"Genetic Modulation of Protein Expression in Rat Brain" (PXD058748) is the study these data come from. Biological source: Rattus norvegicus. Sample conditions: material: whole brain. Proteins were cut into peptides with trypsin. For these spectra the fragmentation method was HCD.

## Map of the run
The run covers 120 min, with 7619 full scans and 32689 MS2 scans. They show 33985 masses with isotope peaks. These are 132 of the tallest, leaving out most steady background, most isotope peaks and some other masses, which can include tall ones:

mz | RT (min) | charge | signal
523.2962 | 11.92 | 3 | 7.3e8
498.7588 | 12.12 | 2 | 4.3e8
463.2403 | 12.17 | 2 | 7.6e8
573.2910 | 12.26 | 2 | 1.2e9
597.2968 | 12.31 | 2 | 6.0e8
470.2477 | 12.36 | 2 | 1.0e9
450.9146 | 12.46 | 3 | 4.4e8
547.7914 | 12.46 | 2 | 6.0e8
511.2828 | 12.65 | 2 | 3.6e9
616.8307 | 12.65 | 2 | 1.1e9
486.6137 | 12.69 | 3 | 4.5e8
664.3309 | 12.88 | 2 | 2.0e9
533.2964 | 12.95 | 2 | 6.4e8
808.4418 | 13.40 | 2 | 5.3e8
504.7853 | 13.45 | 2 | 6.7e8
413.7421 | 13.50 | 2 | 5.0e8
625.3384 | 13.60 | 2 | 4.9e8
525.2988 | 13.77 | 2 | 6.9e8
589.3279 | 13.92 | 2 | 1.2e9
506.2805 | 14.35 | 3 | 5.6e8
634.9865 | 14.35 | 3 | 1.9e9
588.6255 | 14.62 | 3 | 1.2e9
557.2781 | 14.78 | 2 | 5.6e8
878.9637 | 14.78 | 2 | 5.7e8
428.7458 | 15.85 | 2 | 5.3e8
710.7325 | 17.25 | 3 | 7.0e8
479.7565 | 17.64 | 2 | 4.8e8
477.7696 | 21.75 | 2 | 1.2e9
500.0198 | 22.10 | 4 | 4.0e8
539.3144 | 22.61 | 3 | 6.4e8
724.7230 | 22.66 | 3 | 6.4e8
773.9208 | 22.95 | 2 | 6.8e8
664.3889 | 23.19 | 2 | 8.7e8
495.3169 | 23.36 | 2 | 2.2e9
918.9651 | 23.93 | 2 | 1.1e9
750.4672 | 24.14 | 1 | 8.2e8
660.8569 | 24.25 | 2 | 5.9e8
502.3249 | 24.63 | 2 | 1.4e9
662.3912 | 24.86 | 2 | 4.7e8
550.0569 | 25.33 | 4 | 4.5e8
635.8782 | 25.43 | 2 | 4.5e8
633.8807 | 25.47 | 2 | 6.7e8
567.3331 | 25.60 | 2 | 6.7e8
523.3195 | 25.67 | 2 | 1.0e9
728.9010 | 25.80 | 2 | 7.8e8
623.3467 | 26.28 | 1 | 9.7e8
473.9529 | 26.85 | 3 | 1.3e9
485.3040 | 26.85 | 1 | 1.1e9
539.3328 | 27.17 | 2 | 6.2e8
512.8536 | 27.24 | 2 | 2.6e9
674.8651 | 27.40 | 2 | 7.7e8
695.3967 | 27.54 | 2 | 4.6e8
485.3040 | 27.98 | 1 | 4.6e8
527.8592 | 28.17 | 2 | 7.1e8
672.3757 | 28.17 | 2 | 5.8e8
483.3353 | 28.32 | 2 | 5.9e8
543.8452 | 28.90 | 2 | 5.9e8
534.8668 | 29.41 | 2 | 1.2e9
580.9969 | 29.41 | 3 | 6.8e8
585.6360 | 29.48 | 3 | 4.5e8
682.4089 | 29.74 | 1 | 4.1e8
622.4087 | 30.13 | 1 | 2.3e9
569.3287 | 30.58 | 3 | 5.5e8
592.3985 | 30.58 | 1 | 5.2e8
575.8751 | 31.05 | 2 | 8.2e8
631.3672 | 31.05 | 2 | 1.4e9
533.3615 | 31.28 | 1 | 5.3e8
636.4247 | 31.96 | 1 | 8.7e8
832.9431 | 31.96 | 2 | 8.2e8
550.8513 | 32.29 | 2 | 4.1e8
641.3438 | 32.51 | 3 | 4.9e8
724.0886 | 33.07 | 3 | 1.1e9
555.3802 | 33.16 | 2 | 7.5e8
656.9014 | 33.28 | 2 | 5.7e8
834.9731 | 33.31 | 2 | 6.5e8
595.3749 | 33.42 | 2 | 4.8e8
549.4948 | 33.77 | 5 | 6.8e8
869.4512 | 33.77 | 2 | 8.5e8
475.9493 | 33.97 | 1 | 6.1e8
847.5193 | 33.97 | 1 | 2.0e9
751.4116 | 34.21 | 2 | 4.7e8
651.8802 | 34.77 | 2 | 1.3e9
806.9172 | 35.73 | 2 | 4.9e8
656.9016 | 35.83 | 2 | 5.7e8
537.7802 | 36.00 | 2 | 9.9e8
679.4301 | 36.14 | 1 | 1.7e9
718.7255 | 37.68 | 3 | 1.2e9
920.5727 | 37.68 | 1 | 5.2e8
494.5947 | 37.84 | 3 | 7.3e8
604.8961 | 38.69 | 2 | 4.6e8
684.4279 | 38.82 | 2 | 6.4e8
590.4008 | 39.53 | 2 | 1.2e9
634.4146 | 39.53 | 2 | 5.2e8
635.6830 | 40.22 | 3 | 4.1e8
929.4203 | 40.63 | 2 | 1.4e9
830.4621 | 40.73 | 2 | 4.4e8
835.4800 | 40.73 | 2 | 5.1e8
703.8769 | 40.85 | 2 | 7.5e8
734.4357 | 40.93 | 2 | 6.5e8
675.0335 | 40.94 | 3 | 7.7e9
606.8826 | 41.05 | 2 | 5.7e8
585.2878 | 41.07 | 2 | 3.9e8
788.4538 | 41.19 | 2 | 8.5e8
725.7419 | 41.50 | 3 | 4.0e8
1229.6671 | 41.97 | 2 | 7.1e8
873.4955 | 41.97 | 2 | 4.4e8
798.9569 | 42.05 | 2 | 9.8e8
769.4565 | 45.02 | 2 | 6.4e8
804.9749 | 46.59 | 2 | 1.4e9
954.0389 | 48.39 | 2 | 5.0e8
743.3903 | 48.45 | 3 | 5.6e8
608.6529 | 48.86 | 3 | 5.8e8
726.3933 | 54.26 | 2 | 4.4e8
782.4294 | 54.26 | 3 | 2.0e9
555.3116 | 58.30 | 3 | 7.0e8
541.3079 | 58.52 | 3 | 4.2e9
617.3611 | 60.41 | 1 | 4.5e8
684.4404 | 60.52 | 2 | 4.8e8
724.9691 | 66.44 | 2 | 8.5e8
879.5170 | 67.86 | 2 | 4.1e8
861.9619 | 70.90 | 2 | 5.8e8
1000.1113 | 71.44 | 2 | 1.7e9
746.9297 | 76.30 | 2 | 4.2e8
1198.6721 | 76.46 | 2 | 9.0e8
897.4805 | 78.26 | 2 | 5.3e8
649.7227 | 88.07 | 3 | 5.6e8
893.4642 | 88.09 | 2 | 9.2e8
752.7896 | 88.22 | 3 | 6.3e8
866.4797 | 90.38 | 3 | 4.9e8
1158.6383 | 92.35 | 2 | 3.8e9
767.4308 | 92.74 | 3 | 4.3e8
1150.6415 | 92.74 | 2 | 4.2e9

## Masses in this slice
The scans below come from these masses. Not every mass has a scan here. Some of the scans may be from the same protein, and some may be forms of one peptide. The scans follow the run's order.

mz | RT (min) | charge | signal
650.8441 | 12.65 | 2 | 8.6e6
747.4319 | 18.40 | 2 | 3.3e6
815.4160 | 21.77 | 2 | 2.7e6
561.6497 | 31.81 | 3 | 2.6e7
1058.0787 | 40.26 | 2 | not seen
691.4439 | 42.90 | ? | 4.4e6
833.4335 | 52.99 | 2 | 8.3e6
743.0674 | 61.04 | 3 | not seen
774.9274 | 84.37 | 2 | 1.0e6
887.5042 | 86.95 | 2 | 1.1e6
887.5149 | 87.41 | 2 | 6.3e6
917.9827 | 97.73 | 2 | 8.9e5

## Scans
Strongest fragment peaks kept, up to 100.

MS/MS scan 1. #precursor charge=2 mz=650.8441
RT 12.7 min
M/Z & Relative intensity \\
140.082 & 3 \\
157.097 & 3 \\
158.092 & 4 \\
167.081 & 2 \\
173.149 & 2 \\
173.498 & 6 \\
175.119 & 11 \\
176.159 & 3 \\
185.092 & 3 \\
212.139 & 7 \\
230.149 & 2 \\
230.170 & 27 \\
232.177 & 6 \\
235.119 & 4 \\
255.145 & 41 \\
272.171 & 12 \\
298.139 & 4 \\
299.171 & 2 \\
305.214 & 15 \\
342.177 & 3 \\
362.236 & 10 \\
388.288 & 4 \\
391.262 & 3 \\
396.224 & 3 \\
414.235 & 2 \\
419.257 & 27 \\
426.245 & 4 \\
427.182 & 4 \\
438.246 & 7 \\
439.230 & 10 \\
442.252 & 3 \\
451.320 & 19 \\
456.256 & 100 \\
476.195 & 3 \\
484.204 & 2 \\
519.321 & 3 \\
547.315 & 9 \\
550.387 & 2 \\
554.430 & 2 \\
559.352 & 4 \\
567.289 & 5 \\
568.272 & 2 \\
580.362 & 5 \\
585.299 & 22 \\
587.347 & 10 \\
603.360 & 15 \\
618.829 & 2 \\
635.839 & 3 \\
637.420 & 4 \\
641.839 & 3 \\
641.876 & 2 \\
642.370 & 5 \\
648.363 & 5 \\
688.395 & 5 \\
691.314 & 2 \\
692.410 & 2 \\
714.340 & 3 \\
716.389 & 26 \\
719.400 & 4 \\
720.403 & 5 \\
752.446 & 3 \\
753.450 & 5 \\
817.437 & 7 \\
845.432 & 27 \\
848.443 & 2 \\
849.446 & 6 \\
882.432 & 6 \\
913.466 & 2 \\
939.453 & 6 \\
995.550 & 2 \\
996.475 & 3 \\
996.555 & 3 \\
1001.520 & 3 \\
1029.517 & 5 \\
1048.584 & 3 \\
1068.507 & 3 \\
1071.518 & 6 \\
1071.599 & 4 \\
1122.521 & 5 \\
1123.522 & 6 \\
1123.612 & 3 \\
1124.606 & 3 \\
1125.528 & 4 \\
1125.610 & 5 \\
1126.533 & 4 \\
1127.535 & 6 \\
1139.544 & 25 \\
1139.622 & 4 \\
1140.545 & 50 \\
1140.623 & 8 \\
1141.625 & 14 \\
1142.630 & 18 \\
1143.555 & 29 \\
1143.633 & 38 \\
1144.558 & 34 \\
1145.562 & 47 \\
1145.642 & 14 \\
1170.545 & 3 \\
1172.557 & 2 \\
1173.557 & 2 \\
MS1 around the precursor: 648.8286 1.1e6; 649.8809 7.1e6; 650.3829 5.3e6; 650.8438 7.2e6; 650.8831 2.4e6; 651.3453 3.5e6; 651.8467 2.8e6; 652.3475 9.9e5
Ranked matches: {"(tmtpro)-GGPAEEPSPR": 0.99}
Protein: Transmembrane protein 245 (Tmem245, D3ZXD8)
Fragment annotation: 158.092 (y_1-NH3) | 175.119 (y_1) | 255.145 (y_2-NH3) | 272.171 (y_2) | 298.139 (PAE internal) | 305.214 (tag ion) | 342.177 (y_3-NH3) | 362.236 (b_1) | 391.262 (a_2) | 419.257 (b_2) | 427.182 (PAEE internal) | 438.246 (y_4-H2O) | 439.230 (y_4-NH3) | 456.256 (y_4) | 559.352 (a_4) | 567.289 (y_5-H2O) | 568.272 (y_5-NH3) | 585.299 (y_5) | 587.347 (b_4) | 641.839 (precursor-H2O^2) | 688.395 (a_5) | 714.340 (y_6) | 716.389 (b_5) | 817.437 (a_6) | 845.432 (b_6) | 882.432 (y_8) | 939.453 (y_9) | 1001.520 (a_8) | 1029.517 (b_8)

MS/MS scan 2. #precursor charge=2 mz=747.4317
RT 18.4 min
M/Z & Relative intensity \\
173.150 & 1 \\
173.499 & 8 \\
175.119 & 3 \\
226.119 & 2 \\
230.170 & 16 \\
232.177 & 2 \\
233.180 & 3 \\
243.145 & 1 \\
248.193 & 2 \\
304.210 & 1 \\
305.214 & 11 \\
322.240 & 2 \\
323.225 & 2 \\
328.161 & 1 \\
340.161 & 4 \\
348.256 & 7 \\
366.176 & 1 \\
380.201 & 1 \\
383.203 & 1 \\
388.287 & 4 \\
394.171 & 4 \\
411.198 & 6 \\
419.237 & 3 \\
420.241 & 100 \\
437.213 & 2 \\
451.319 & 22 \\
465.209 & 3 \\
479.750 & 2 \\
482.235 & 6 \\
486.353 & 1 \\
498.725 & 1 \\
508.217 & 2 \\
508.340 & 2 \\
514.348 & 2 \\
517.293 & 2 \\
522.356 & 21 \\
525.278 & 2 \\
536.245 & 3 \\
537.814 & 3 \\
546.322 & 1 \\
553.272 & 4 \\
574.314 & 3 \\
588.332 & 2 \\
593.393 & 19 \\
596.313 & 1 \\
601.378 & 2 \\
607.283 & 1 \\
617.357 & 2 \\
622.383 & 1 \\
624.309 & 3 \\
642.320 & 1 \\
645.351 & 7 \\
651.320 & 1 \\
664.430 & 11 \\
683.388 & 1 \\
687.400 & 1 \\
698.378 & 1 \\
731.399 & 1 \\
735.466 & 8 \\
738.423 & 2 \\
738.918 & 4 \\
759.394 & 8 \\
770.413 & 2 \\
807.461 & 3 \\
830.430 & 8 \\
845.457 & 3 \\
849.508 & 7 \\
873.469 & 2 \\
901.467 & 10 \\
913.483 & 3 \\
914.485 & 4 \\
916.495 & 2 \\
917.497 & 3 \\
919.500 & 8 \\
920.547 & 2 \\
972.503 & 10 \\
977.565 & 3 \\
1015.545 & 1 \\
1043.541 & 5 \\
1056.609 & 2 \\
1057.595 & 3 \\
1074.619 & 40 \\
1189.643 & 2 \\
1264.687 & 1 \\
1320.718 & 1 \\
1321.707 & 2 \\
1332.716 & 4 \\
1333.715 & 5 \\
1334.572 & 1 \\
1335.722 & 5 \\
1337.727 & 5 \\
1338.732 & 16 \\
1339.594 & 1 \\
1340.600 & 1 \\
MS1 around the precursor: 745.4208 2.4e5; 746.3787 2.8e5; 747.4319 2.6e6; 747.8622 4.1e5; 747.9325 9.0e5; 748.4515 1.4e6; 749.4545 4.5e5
Ranked matches: {"(tmtpro)-DPAVGQNGK(tmtpro)": 0.85}
Protein: Amphoterin-induced protein 2 (Amigo2, Q7TNJ4)
Fragment annotation: 305.214 (tag ion) | 420.241 (b_1) | 451.319 (y_1) | 508.340 (y_2) | 517.293 (b_2) | 537.814 (y_8^2) | 588.332 (b_3) | 622.383 (y_3) | 687.400 (b_4) | 738.423 (precursor-H2O^2) | 738.918 (precursor-NH3^2) | 807.461 (y_5) | 977.565 (y_7) | 1015.545 (a_8) | 1043.541 (b_8) | 1057.595 (y_8-NH3) | 1074.619 (y_8)

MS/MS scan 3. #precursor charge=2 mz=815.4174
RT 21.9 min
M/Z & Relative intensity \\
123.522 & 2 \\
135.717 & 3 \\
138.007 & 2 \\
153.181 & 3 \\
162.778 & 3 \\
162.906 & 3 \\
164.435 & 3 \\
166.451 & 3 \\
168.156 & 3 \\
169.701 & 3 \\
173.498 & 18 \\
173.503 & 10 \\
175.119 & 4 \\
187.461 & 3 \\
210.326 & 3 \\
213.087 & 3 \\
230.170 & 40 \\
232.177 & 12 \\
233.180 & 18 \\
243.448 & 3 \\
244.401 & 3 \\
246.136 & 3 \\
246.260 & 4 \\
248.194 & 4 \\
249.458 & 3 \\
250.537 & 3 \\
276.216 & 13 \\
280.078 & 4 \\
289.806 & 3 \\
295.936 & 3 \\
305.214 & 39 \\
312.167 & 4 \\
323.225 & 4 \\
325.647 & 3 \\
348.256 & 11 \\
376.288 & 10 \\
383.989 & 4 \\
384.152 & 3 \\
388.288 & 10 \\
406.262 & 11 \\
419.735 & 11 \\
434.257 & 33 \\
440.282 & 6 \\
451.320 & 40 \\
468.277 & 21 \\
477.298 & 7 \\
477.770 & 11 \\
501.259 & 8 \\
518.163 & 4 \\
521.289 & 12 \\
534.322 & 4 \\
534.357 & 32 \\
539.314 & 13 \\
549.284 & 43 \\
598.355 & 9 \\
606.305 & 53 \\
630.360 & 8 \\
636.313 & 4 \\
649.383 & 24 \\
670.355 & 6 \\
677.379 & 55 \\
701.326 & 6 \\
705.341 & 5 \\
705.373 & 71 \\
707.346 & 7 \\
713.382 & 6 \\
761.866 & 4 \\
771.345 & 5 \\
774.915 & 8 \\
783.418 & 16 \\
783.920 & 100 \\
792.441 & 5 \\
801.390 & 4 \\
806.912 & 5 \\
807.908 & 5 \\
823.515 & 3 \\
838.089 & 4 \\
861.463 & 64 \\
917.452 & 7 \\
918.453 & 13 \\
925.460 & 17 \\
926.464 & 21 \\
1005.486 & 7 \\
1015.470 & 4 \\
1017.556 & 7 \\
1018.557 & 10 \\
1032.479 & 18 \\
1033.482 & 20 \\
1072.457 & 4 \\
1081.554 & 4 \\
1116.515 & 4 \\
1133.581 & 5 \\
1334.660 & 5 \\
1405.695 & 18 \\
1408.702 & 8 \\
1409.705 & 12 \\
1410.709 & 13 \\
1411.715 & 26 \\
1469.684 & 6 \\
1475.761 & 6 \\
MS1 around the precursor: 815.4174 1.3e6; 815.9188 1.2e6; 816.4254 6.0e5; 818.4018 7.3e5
Ranked matches: {"(tmtpro)-EDGVPDDM(ox)K(tmtpro)": 0.99}
Protein: Triple functional domain protein (Trio, F1M0Z1)
Fragment annotation: 305.214 (tag ion) | 406.262 (a_1) | 434.257 (b_1) | 451.320 (y_1) | 521.289 (a_2) | 534.357 (y_2-CH4SO) | 549.284 (b_2) | 598.355 (y_2) | 606.305 (b_3) | 649.383 (y_3-CH4SO) | 677.379 (a_4) | 705.373 (b_4) | 713.382 (y_3) | 783.418 (precursor-CH4SO^2) | 861.463 (y_5-CH4SO) | 917.452 (b_6) | 925.460 (y_5) | 1017.556 (y_7-CH4SO) | 1032.479 (b_7) | 1033.482 (b_7 M+1) | 1081.554 (y_7)

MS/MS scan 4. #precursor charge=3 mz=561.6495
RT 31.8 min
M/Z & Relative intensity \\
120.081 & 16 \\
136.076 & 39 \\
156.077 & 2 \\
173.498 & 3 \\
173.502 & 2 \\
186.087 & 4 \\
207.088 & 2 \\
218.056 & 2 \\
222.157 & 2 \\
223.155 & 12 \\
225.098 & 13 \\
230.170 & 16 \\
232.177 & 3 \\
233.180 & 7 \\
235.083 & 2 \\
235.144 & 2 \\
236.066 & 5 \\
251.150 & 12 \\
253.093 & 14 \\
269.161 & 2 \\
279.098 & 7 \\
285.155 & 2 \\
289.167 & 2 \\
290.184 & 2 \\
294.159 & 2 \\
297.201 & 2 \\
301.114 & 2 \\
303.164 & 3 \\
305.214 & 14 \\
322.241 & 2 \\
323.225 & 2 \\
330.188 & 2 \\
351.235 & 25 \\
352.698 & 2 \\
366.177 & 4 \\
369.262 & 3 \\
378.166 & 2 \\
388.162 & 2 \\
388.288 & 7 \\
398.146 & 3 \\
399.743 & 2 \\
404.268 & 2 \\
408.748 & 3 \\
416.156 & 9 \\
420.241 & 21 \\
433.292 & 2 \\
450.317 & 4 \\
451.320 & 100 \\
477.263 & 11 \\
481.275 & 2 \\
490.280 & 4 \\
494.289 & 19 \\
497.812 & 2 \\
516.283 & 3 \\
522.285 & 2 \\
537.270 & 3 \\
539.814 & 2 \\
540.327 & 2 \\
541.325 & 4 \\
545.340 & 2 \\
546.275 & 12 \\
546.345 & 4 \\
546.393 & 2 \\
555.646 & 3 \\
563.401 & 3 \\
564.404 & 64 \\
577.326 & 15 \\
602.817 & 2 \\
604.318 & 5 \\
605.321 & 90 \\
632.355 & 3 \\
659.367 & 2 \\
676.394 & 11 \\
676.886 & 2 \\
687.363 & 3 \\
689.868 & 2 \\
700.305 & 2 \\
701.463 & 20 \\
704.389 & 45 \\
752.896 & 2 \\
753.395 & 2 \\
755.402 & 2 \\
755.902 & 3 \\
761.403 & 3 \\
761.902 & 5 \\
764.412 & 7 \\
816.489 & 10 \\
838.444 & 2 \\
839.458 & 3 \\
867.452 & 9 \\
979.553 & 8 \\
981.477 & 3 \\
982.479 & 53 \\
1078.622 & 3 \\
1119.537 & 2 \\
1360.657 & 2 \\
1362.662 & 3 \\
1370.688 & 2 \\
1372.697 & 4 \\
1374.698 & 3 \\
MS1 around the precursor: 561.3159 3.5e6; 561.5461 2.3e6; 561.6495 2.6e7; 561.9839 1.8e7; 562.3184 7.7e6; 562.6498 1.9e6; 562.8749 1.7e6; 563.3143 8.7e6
Ranked matches: {"(tmtpro)-DGQVYDHLK(tmtpro)": 0.99}
Protein: N-acylglucosamine 2-epimerase (Renbp, A6KRT2)
Fragment annotation: 136.076 (imm Y) | 186.087 (GQ internal) | 223.155 (HL-CO internal) | 225.098 (DH-CO internal) | 251.150 (HL internal) | 253.093 (DH internal) | 279.098 (YD internal) | 285.155 (GQV internal) | 305.214 (tag ion) | 351.235 (y_3^2) | 366.177 (DHL internal) | 378.166 (VYD internal) | 399.743 (y_4-H2O^2) | 408.748 (y_4^2) | 416.156 (YDH internal) | 420.241 (b_1) | 451.320 (y_1) | 477.263 (b_2) | 481.275 (y_5-H2O^2) | 490.280 (y_5^2) | 539.814 (y_6^2) | 546.393 (y_2-H2O) | 555.646 (precursor-H2O^3) | 564.404 (y_2) | 577.326 (a_3) | 605.321 (b_3) | 632.355 (y_8^2) | 676.394 (a_4) | 687.363 (b_4-NH3) | 701.463 (y_3) | 704.389 (b_4) | 816.489 (y_4) | 839.458 (a_5) | 867.452 (b_5) | 979.553 (y_5) | 982.479 (b_6) | 1078.622 (y_6) | 1119.537 (b_7)

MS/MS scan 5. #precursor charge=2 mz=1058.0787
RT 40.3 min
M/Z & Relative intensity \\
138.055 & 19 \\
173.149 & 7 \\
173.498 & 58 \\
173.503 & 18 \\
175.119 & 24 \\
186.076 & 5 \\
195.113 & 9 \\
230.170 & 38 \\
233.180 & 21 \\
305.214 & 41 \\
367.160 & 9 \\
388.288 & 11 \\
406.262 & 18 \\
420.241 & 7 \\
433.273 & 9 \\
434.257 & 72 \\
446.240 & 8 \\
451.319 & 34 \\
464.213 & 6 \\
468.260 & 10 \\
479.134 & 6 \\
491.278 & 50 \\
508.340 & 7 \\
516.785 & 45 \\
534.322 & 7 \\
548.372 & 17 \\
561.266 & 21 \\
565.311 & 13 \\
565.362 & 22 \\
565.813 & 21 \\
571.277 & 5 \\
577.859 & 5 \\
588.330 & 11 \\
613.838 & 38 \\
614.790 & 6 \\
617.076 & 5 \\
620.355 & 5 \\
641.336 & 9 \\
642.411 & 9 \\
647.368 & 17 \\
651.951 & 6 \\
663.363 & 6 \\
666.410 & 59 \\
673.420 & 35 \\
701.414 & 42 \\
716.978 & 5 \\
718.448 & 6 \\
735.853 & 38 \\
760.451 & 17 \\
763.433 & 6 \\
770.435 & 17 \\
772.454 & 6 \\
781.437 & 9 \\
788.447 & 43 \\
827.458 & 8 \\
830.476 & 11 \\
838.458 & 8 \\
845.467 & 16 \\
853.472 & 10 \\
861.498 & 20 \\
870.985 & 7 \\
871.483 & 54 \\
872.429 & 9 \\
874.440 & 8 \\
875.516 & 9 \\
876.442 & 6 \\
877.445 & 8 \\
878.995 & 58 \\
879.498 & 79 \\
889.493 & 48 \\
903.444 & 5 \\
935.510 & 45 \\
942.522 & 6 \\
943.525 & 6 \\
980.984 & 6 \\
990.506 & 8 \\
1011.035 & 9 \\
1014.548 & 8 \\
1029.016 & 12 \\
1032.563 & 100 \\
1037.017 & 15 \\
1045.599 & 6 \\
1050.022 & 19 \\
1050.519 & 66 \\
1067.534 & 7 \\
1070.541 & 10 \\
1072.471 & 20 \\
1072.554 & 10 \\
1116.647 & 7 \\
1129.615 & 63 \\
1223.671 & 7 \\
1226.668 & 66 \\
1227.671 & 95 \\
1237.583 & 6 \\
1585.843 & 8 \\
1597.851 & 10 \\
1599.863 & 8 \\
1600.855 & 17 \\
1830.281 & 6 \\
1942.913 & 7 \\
Ranked matches: {"(tmtpro)-EGPLSTPPPPGDTGGK(tmtpro)": 0.99}
Protein: Farnesyl diphosphate synthase (Rusc1, A0A8I5Y687)
Fragment annotation: 195.113 (PP internal) | 305.214 (tag ion) | 367.160 (PPGD internal) | 406.262 (a_1) | 434.257 (b_1) | 446.240 (PPPPG internal) | 451.319 (y_1) | 464.213 (PPPGD internal) | 491.278 (b_2) | 508.340 (y_2) | 516.785 (y_8^2) | 561.266 (PPPPGD internal) | 565.311 (y_9^2) | 565.362 (y_3) | 588.330 (b_3) | 613.838 (y_10^2) | 666.410 (y_4) | 673.420 (a_4) | 701.414 (b_4) | 760.451 (a_5) | 763.433 (y_5-H2O) | 770.435 (b_5-H2O) | 781.437 (y_5) | 788.447 (b_5) | 838.458 (y_6) | 861.498 (a_6) | 871.483 (b_6-H2O) | 889.493 (b_6) | 935.510 (y_7) | 1014.548 (y_8-H2O) | 1032.563 (y_8) | 1129.615 (y_9) | 1226.668 (y_10) | 1227.671 (y_10 M+1)

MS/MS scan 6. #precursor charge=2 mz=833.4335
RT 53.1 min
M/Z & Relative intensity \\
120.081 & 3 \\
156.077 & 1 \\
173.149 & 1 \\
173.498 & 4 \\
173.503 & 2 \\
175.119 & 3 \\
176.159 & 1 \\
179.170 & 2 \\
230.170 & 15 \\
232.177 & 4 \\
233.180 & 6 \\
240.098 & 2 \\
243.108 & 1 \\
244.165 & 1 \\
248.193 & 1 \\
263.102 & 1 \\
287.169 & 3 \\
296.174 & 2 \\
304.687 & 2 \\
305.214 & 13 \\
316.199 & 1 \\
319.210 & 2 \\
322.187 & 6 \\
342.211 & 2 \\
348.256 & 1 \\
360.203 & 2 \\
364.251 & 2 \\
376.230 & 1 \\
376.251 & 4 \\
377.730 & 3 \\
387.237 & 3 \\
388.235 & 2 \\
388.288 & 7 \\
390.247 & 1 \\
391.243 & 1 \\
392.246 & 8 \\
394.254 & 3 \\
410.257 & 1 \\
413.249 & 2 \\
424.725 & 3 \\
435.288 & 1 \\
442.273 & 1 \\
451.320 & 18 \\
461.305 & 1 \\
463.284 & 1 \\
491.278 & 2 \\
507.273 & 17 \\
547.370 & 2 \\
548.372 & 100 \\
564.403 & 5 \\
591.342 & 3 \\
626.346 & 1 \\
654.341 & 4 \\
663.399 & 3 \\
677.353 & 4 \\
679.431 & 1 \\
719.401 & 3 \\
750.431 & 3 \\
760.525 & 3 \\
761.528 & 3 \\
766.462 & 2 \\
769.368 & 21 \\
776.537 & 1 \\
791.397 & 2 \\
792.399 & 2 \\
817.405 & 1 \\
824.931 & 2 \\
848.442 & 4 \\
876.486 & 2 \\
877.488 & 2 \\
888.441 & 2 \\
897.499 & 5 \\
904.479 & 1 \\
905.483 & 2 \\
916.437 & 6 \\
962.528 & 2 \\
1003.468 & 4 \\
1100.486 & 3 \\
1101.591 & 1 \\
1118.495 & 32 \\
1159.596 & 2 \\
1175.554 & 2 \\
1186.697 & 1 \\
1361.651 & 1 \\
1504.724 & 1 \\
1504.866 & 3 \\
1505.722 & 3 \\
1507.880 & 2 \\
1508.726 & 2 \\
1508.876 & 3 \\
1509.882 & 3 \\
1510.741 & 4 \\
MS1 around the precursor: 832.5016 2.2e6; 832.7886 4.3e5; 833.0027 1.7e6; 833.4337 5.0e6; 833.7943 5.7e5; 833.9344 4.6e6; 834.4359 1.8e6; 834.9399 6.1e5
Ranked matches: {"(tmtpro)-SDFDFSDPK(tmtpro)": 0.99}
Protein: Vacuolar protein sorting 13 homolog A (Vps13a, A0A8I5ZVN0)
Fragment annotation: 120.081 (imm F) | 263.102 (DF internal) | 305.214 (tag ion) | 364.251 (a_1) | 392.246 (b_1) | 451.320 (y_1) | 507.273 (b_2) | 548.372 (y_2) | 626.346 (a_3) | 654.341 (b_3) | 663.399 (y_3) | 750.431 (y_4) | 769.368 (b_4) | 888.441 (a_5) | 897.499 (y_5) | 916.437 (b_5) | 1003.468 (b_6) | 1100.486 (b_7-H2O) | 1118.495 (b_7) | 1159.596 (y_7)
Probable co-eluting peptide: (tmtpro)-ASQQELSALQQNQSDLK(tmtpro)/3 at m/z 832.79, with 463.284 (b_2) | 564.403 (y_2) | 591.342 (b_3) | 679.431 (y_3) | 719.401 (b_4) | 766.462 (y_4) | 848.442 (b_5)

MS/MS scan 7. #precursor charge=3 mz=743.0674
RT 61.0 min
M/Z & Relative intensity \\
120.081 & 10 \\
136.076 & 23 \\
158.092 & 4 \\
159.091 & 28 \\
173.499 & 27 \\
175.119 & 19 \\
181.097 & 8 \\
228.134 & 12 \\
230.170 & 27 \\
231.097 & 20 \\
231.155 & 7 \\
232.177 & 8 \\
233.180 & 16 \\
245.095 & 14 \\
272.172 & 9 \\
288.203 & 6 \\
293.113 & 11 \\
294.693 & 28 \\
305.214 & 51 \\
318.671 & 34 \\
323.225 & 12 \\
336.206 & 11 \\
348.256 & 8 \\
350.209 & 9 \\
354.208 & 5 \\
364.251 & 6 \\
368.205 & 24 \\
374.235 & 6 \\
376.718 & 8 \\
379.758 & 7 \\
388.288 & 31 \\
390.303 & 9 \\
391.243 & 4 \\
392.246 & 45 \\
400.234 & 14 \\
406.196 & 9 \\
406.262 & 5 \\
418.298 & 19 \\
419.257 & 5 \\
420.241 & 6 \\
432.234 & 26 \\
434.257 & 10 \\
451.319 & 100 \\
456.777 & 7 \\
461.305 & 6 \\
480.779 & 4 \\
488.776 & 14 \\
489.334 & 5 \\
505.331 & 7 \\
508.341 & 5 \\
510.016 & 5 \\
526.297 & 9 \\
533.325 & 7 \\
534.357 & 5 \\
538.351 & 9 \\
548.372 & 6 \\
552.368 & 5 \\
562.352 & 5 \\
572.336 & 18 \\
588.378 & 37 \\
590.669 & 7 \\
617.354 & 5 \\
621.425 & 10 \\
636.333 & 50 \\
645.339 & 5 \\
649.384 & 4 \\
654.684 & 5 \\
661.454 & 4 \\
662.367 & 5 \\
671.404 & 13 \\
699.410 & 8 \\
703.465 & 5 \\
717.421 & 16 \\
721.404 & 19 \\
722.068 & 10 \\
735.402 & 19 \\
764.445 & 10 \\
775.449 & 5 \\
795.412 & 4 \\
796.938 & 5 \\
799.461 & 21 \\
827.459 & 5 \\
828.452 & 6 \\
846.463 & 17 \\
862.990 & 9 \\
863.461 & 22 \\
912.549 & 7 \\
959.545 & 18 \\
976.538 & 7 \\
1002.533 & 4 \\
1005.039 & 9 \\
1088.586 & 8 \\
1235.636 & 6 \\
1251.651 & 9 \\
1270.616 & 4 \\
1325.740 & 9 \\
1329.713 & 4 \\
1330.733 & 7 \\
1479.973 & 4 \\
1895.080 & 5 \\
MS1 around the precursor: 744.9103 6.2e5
Ranked matches: {"(tmtpro)-SPM(ox)VQIYELEEHK(tmtpro)": 0.99}
Protein: Protein kinase AMP-activated non-catalytic subunit gamma 2 (Prkag2, A0A140UHX4)
Fragment annotation: 136.076 (imm Y) | 294.693 (y_2^2) | 305.214 (tag ion) | 350.209 (y_3-H2O^2) | 364.251 (a_1) | 392.246 (b_1) | 406.196 (IYE internal) | 451.319 (y_1) | 461.305 (a_2) | 572.336 (b_3-CH4SO) | 588.378 (y_2) | 636.333 (b_3) | 671.404 (b_4-CH4SO) | 699.410 (y_3-H2O) | 717.421 (y_3) | 735.402 (b_4) | 799.461 (b_5-CH4SO) | 828.452 (y_4-H2O) | 846.463 (y_4) | 863.461 (b_5) | 912.549 (b_6-CH4SO) | 959.545 (y_5) | 976.538 (b_6) | 1088.586 (y_6) | 1251.651 (y_7)

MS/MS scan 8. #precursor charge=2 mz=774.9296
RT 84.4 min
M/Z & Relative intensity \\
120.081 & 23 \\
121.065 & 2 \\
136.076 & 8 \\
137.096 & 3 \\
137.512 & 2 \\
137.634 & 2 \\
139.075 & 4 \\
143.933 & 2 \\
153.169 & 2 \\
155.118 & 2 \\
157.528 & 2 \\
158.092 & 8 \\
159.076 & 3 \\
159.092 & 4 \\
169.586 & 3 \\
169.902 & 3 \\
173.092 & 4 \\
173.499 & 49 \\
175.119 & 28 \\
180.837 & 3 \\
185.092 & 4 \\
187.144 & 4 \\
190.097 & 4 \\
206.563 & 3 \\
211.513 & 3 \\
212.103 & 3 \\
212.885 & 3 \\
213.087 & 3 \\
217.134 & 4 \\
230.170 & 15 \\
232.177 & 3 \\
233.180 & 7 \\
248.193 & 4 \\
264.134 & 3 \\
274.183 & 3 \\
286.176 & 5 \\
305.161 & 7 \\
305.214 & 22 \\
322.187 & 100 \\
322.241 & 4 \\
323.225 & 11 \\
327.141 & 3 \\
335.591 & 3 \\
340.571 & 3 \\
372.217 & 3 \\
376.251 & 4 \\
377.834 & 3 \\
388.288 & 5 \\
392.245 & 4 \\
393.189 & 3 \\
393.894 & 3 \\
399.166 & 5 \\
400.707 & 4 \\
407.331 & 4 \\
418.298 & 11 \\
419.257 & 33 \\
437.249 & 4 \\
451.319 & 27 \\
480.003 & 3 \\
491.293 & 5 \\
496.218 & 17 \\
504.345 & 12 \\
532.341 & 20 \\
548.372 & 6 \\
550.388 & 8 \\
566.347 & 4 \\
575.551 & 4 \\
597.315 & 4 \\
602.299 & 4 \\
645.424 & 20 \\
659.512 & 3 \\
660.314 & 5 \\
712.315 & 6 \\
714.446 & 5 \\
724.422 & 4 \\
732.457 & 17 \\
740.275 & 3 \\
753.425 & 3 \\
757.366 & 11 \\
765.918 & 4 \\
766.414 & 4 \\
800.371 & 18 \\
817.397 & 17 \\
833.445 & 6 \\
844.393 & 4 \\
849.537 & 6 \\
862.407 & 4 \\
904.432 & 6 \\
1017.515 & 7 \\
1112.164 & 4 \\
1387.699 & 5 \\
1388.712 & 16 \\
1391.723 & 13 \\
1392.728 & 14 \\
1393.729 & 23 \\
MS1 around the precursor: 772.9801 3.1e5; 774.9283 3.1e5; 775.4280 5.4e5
Ranked matches: {"(tmtpro)-NIISPPWDFR": 0.98}
Protein: CDC16 cell division cycle 16 homolog (S. cerevisiae) (Cdc16, Q4V884)
Fragment annotation: 120.081 (imm F) | 158.092 (y_1-NH3) | 159.092 (imm W) | 175.119 (y_1) | 185.092 (SP internal) | 305.161 (y_2-NH3) | 305.214 (tag ion) | 322.187 (y_2) | 399.166 (PWD internal) | 419.257 (b_1) | 496.218 (PPWD internal) | 504.345 (a_2) | 532.341 (b_2) | 645.424 (b_3) | 714.446 (b_4-H2O) | 732.457 (b_4) | 765.918 (precursor-H2O^2) | 766.414 (precursor-NH3^2) | 800.371 (y_6-NH3) | 817.397 (y_6) | 904.432 (y_7) | 1017.515 (y_8)

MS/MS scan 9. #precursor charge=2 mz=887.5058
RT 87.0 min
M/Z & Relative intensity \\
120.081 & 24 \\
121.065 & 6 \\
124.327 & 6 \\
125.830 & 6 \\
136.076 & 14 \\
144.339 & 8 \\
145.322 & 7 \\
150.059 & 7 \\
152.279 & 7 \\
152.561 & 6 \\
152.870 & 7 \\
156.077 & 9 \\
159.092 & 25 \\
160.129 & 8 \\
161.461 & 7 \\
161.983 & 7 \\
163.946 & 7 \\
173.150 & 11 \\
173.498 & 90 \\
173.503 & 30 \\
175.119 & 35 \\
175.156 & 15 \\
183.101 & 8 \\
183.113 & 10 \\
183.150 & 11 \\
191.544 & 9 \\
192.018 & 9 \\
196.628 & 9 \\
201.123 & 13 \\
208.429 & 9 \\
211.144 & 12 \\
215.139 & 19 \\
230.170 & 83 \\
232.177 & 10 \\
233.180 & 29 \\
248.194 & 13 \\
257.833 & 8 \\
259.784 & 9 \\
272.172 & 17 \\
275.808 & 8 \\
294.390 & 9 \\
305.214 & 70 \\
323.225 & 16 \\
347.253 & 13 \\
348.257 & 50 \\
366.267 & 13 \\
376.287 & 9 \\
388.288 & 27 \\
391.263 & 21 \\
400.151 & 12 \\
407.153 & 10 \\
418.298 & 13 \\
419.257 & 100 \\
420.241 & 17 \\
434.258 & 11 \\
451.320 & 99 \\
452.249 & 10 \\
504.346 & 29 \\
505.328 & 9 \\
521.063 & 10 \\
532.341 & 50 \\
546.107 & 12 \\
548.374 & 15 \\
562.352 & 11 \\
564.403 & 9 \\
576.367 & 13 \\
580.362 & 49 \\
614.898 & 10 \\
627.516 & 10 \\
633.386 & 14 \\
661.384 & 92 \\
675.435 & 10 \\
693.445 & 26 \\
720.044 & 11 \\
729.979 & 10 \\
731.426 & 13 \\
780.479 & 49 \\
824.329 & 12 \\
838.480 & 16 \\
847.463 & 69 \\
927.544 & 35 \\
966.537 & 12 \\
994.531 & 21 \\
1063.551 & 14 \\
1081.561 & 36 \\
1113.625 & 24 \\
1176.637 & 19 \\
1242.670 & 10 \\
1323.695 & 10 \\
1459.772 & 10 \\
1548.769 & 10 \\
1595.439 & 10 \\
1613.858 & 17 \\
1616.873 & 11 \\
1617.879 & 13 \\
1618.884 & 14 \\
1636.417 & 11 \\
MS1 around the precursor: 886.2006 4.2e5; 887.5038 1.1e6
Ranked matches: {"(tmtpro)-NIEWFSIEK(tmtpro)": 0.99}
Protein: Decapping mRNA 2 (Dcp2, A0A096MK19)
Fragment annotation: 120.081 (imm F) | 159.092 (imm W) | 183.113 (SI-H2O internal) | 201.123 (SI internal) | 305.214 (tag ion) | 391.263 (a_1) | 419.257 (b_1) | 451.320 (y_1) | 504.346 (a_2) | 532.341 (b_2) | 562.352 (y_2-H2O) | 580.362 (y_2) | 633.386 (a_3) | 661.384 (b_3) | 675.435 (y_3-H2O) | 693.445 (y_3) | 780.479 (y_4) | 847.463 (b_4) | 927.544 (y_5) | 966.537 (a_5) | 994.531 (b_5) | 1063.551 (b_6-H2O) | 1081.561 (b_6) | 1113.625 (y_6) | 1176.637 (b_7-H2O) | 1242.670 (y_7) | 1323.695 (b_8)

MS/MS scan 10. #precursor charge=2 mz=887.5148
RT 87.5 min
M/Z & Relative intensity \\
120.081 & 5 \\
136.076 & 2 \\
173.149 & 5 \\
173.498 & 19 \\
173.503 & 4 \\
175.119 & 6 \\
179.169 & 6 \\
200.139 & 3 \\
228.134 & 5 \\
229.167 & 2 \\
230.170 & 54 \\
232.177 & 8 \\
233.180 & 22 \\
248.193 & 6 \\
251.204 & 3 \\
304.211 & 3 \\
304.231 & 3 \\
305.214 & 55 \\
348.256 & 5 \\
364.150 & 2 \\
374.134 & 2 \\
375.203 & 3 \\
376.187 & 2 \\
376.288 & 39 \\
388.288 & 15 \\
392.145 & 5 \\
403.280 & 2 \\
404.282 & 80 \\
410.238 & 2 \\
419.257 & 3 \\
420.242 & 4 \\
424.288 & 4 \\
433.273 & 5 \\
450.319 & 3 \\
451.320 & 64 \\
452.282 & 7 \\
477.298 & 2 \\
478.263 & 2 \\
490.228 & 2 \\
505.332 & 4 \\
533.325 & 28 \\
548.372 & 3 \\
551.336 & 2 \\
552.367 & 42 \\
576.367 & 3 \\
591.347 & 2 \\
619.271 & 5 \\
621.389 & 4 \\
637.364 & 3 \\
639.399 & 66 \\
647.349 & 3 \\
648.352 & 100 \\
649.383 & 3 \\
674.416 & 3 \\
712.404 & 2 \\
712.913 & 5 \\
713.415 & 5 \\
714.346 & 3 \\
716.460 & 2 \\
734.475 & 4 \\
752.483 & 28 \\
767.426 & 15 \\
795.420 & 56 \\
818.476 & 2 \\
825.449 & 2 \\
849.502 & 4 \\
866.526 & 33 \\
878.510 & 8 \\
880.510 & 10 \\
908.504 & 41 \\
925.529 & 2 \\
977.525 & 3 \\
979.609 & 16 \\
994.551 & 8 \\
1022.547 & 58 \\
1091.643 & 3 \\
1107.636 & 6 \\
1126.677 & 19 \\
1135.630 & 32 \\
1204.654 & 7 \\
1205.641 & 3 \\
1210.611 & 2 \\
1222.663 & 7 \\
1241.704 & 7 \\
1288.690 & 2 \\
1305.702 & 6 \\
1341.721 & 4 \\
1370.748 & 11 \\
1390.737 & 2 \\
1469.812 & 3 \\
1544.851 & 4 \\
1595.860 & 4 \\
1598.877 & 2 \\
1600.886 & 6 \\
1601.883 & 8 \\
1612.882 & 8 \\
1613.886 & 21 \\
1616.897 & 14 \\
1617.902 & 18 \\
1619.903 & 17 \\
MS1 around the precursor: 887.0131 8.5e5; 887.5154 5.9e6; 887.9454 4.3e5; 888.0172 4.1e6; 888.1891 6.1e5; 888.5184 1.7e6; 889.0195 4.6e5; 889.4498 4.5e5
Ranked matches: {"(tmtpro)-VEDFLNLSTK(tmtpro)": 0.99}
Protein: EEF1A lysine methyltransferase 2 (Eef1akmt2, A0A8I5ZLB6)
Fragment annotation: 120.081 (imm F) | 200.139 (LN-CO internal) | 228.134 (LN internal) | 305.214 (tag ion) | 374.134 (EDF-H2O internal) | 375.203 (FLN internal) | 376.187 (DFL internal) | 376.288 (a_1) | 392.145 (EDF internal) | 404.282 (b_1) | 451.320 (y_1) | 490.228 (DFLN internal) | 505.332 (a_2) | 533.325 (b_2) | 552.367 (y_2) | 621.389 (y_3-H2O) | 639.399 (y_3) | 648.352 (b_3) | 734.475 (y_4-H2O) | 752.483 (y_4) | 767.426 (a_4) | 795.420 (b_4) | 849.502 (y_5-NH3) | 866.526 (y_5) | 878.510 (precursor-H2O^2) | 880.510 (a_5) | 908.504 (b_5) | 979.609 (y_6) | 994.551 (a_6) | 1022.547 (b_6) | 1107.636 (a_7) | 1126.677 (y_7) | 1135.630 (b_7) | 1204.654 (b_8-H2O) | 1205.641 (b_8-NH3) | 1222.663 (b_8) | 1241.704 (y_8) | 1305.702 (b_9-H2O) | 1370.748 (y_9)

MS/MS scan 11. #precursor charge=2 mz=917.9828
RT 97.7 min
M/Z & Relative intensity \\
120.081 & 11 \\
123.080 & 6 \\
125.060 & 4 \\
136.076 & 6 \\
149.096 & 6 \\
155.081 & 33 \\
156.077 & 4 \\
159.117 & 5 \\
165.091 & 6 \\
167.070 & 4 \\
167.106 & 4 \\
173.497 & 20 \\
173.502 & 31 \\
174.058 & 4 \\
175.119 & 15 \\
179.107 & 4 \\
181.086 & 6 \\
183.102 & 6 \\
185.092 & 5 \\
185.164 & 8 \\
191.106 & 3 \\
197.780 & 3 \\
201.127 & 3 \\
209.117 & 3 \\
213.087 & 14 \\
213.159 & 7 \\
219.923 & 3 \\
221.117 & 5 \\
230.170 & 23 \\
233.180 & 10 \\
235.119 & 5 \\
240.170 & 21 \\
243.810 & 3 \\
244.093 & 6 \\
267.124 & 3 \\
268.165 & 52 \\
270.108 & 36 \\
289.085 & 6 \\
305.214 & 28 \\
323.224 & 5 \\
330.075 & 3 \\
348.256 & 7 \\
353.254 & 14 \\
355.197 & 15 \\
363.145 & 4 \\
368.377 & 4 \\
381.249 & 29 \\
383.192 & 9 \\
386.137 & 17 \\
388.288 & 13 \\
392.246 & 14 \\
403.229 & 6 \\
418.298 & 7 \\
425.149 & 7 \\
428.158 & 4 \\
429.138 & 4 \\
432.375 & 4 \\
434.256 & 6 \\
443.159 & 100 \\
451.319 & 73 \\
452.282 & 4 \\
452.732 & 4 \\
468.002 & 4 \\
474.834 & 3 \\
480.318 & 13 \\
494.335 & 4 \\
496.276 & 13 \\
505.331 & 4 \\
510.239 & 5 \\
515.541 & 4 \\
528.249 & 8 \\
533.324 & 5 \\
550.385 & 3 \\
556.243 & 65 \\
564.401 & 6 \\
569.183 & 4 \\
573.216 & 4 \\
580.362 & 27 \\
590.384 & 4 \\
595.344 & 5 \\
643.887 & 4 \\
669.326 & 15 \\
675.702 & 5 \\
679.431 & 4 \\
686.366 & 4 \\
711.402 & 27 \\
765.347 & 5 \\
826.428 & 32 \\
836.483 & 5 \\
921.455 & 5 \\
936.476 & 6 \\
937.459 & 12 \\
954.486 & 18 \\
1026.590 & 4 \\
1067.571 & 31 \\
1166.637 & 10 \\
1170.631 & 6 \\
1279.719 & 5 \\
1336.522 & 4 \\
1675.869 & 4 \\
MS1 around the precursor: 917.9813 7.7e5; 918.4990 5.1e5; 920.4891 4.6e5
Ranked matches: {"(ac)-MDPGLLVLQDMEK(tmtpro)": 0.99}
Protein: N-acylglucosamine 2-epimerase (Renbp, A6KRT2)
Fragment annotation: 174.058 (b_1) | 268.165 (PGL internal) | 270.108 (DPG internal) | 289.085 (b_2) | 305.214 (tag ion) | 381.249 (PGLL internal) | 383.192 (DPGL internal) | 386.137 (b_3) | 425.149 (b_4-H2O) | 443.159 (b_4) | 451.319 (y_1) | 480.318 (PGLLV internal) | 528.249 (a_5) | 556.243 (b_5) | 580.362 (y_2) | 669.326 (b_6) | 711.402 (y_3) | 826.428 (y_4) | 936.476 (y_5-H2O) | 937.459 (y_5-NH3) | 954.486 (y_5) | 1067.571 (y_6) | 1166.637 (y_7) | 1279.719 (y_8)

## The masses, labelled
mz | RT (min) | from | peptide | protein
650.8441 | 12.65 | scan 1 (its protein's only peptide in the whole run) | (tmtpro)-GGPAEEPSPR | Tmem245 (rests on one peptide)
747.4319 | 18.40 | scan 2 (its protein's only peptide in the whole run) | (tmtpro)-DPAVGQNGK(tmtpro) | Amigo2 (rests on one peptide)
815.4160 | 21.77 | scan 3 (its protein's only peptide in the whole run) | (tmtpro)-EDGVPDDM(ox)K(tmtpro) | Trio (rests on one peptide)
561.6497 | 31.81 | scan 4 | (tmtpro)-DGQVYDHLK(tmtpro) | Renbp
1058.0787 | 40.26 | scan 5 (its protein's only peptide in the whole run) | (tmtpro)-EGPLSTPPPPGDTGGK(tmtpro) | Rusc1 (rests on one peptide)
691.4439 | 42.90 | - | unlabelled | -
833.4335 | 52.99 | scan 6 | (tmtpro)-SDFDFSDPK(tmtpro) | Vps13a
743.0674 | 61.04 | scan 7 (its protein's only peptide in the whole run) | (tmtpro)-SPM(ox)VQIYELEEHK(tmtpro) | Prkag2 (rests on one peptide)
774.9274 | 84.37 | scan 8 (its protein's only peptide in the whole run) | (tmtpro)-NIISPPWDFR | Cdc16 (rests on one peptide)
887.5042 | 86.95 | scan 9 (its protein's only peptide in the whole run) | (tmtpro)-NIEWFSIEK(tmtpro) | Dcp2 (rests on one peptide)
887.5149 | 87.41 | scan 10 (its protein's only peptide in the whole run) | (tmtpro)-VEDFLNLSTK(tmtpro) | Eef1akmt2 (rests on one peptide)
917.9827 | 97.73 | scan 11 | (ac)-MDPGLLVLQDMEK(tmtpro) | Renbp

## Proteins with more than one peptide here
- Scans 4 and 11: 2 peptides of N-acylglucosamine 2-epimerase (Renbp, A6KRT2). These scans cover residues 2-14 and 56-64 of its 430 residues.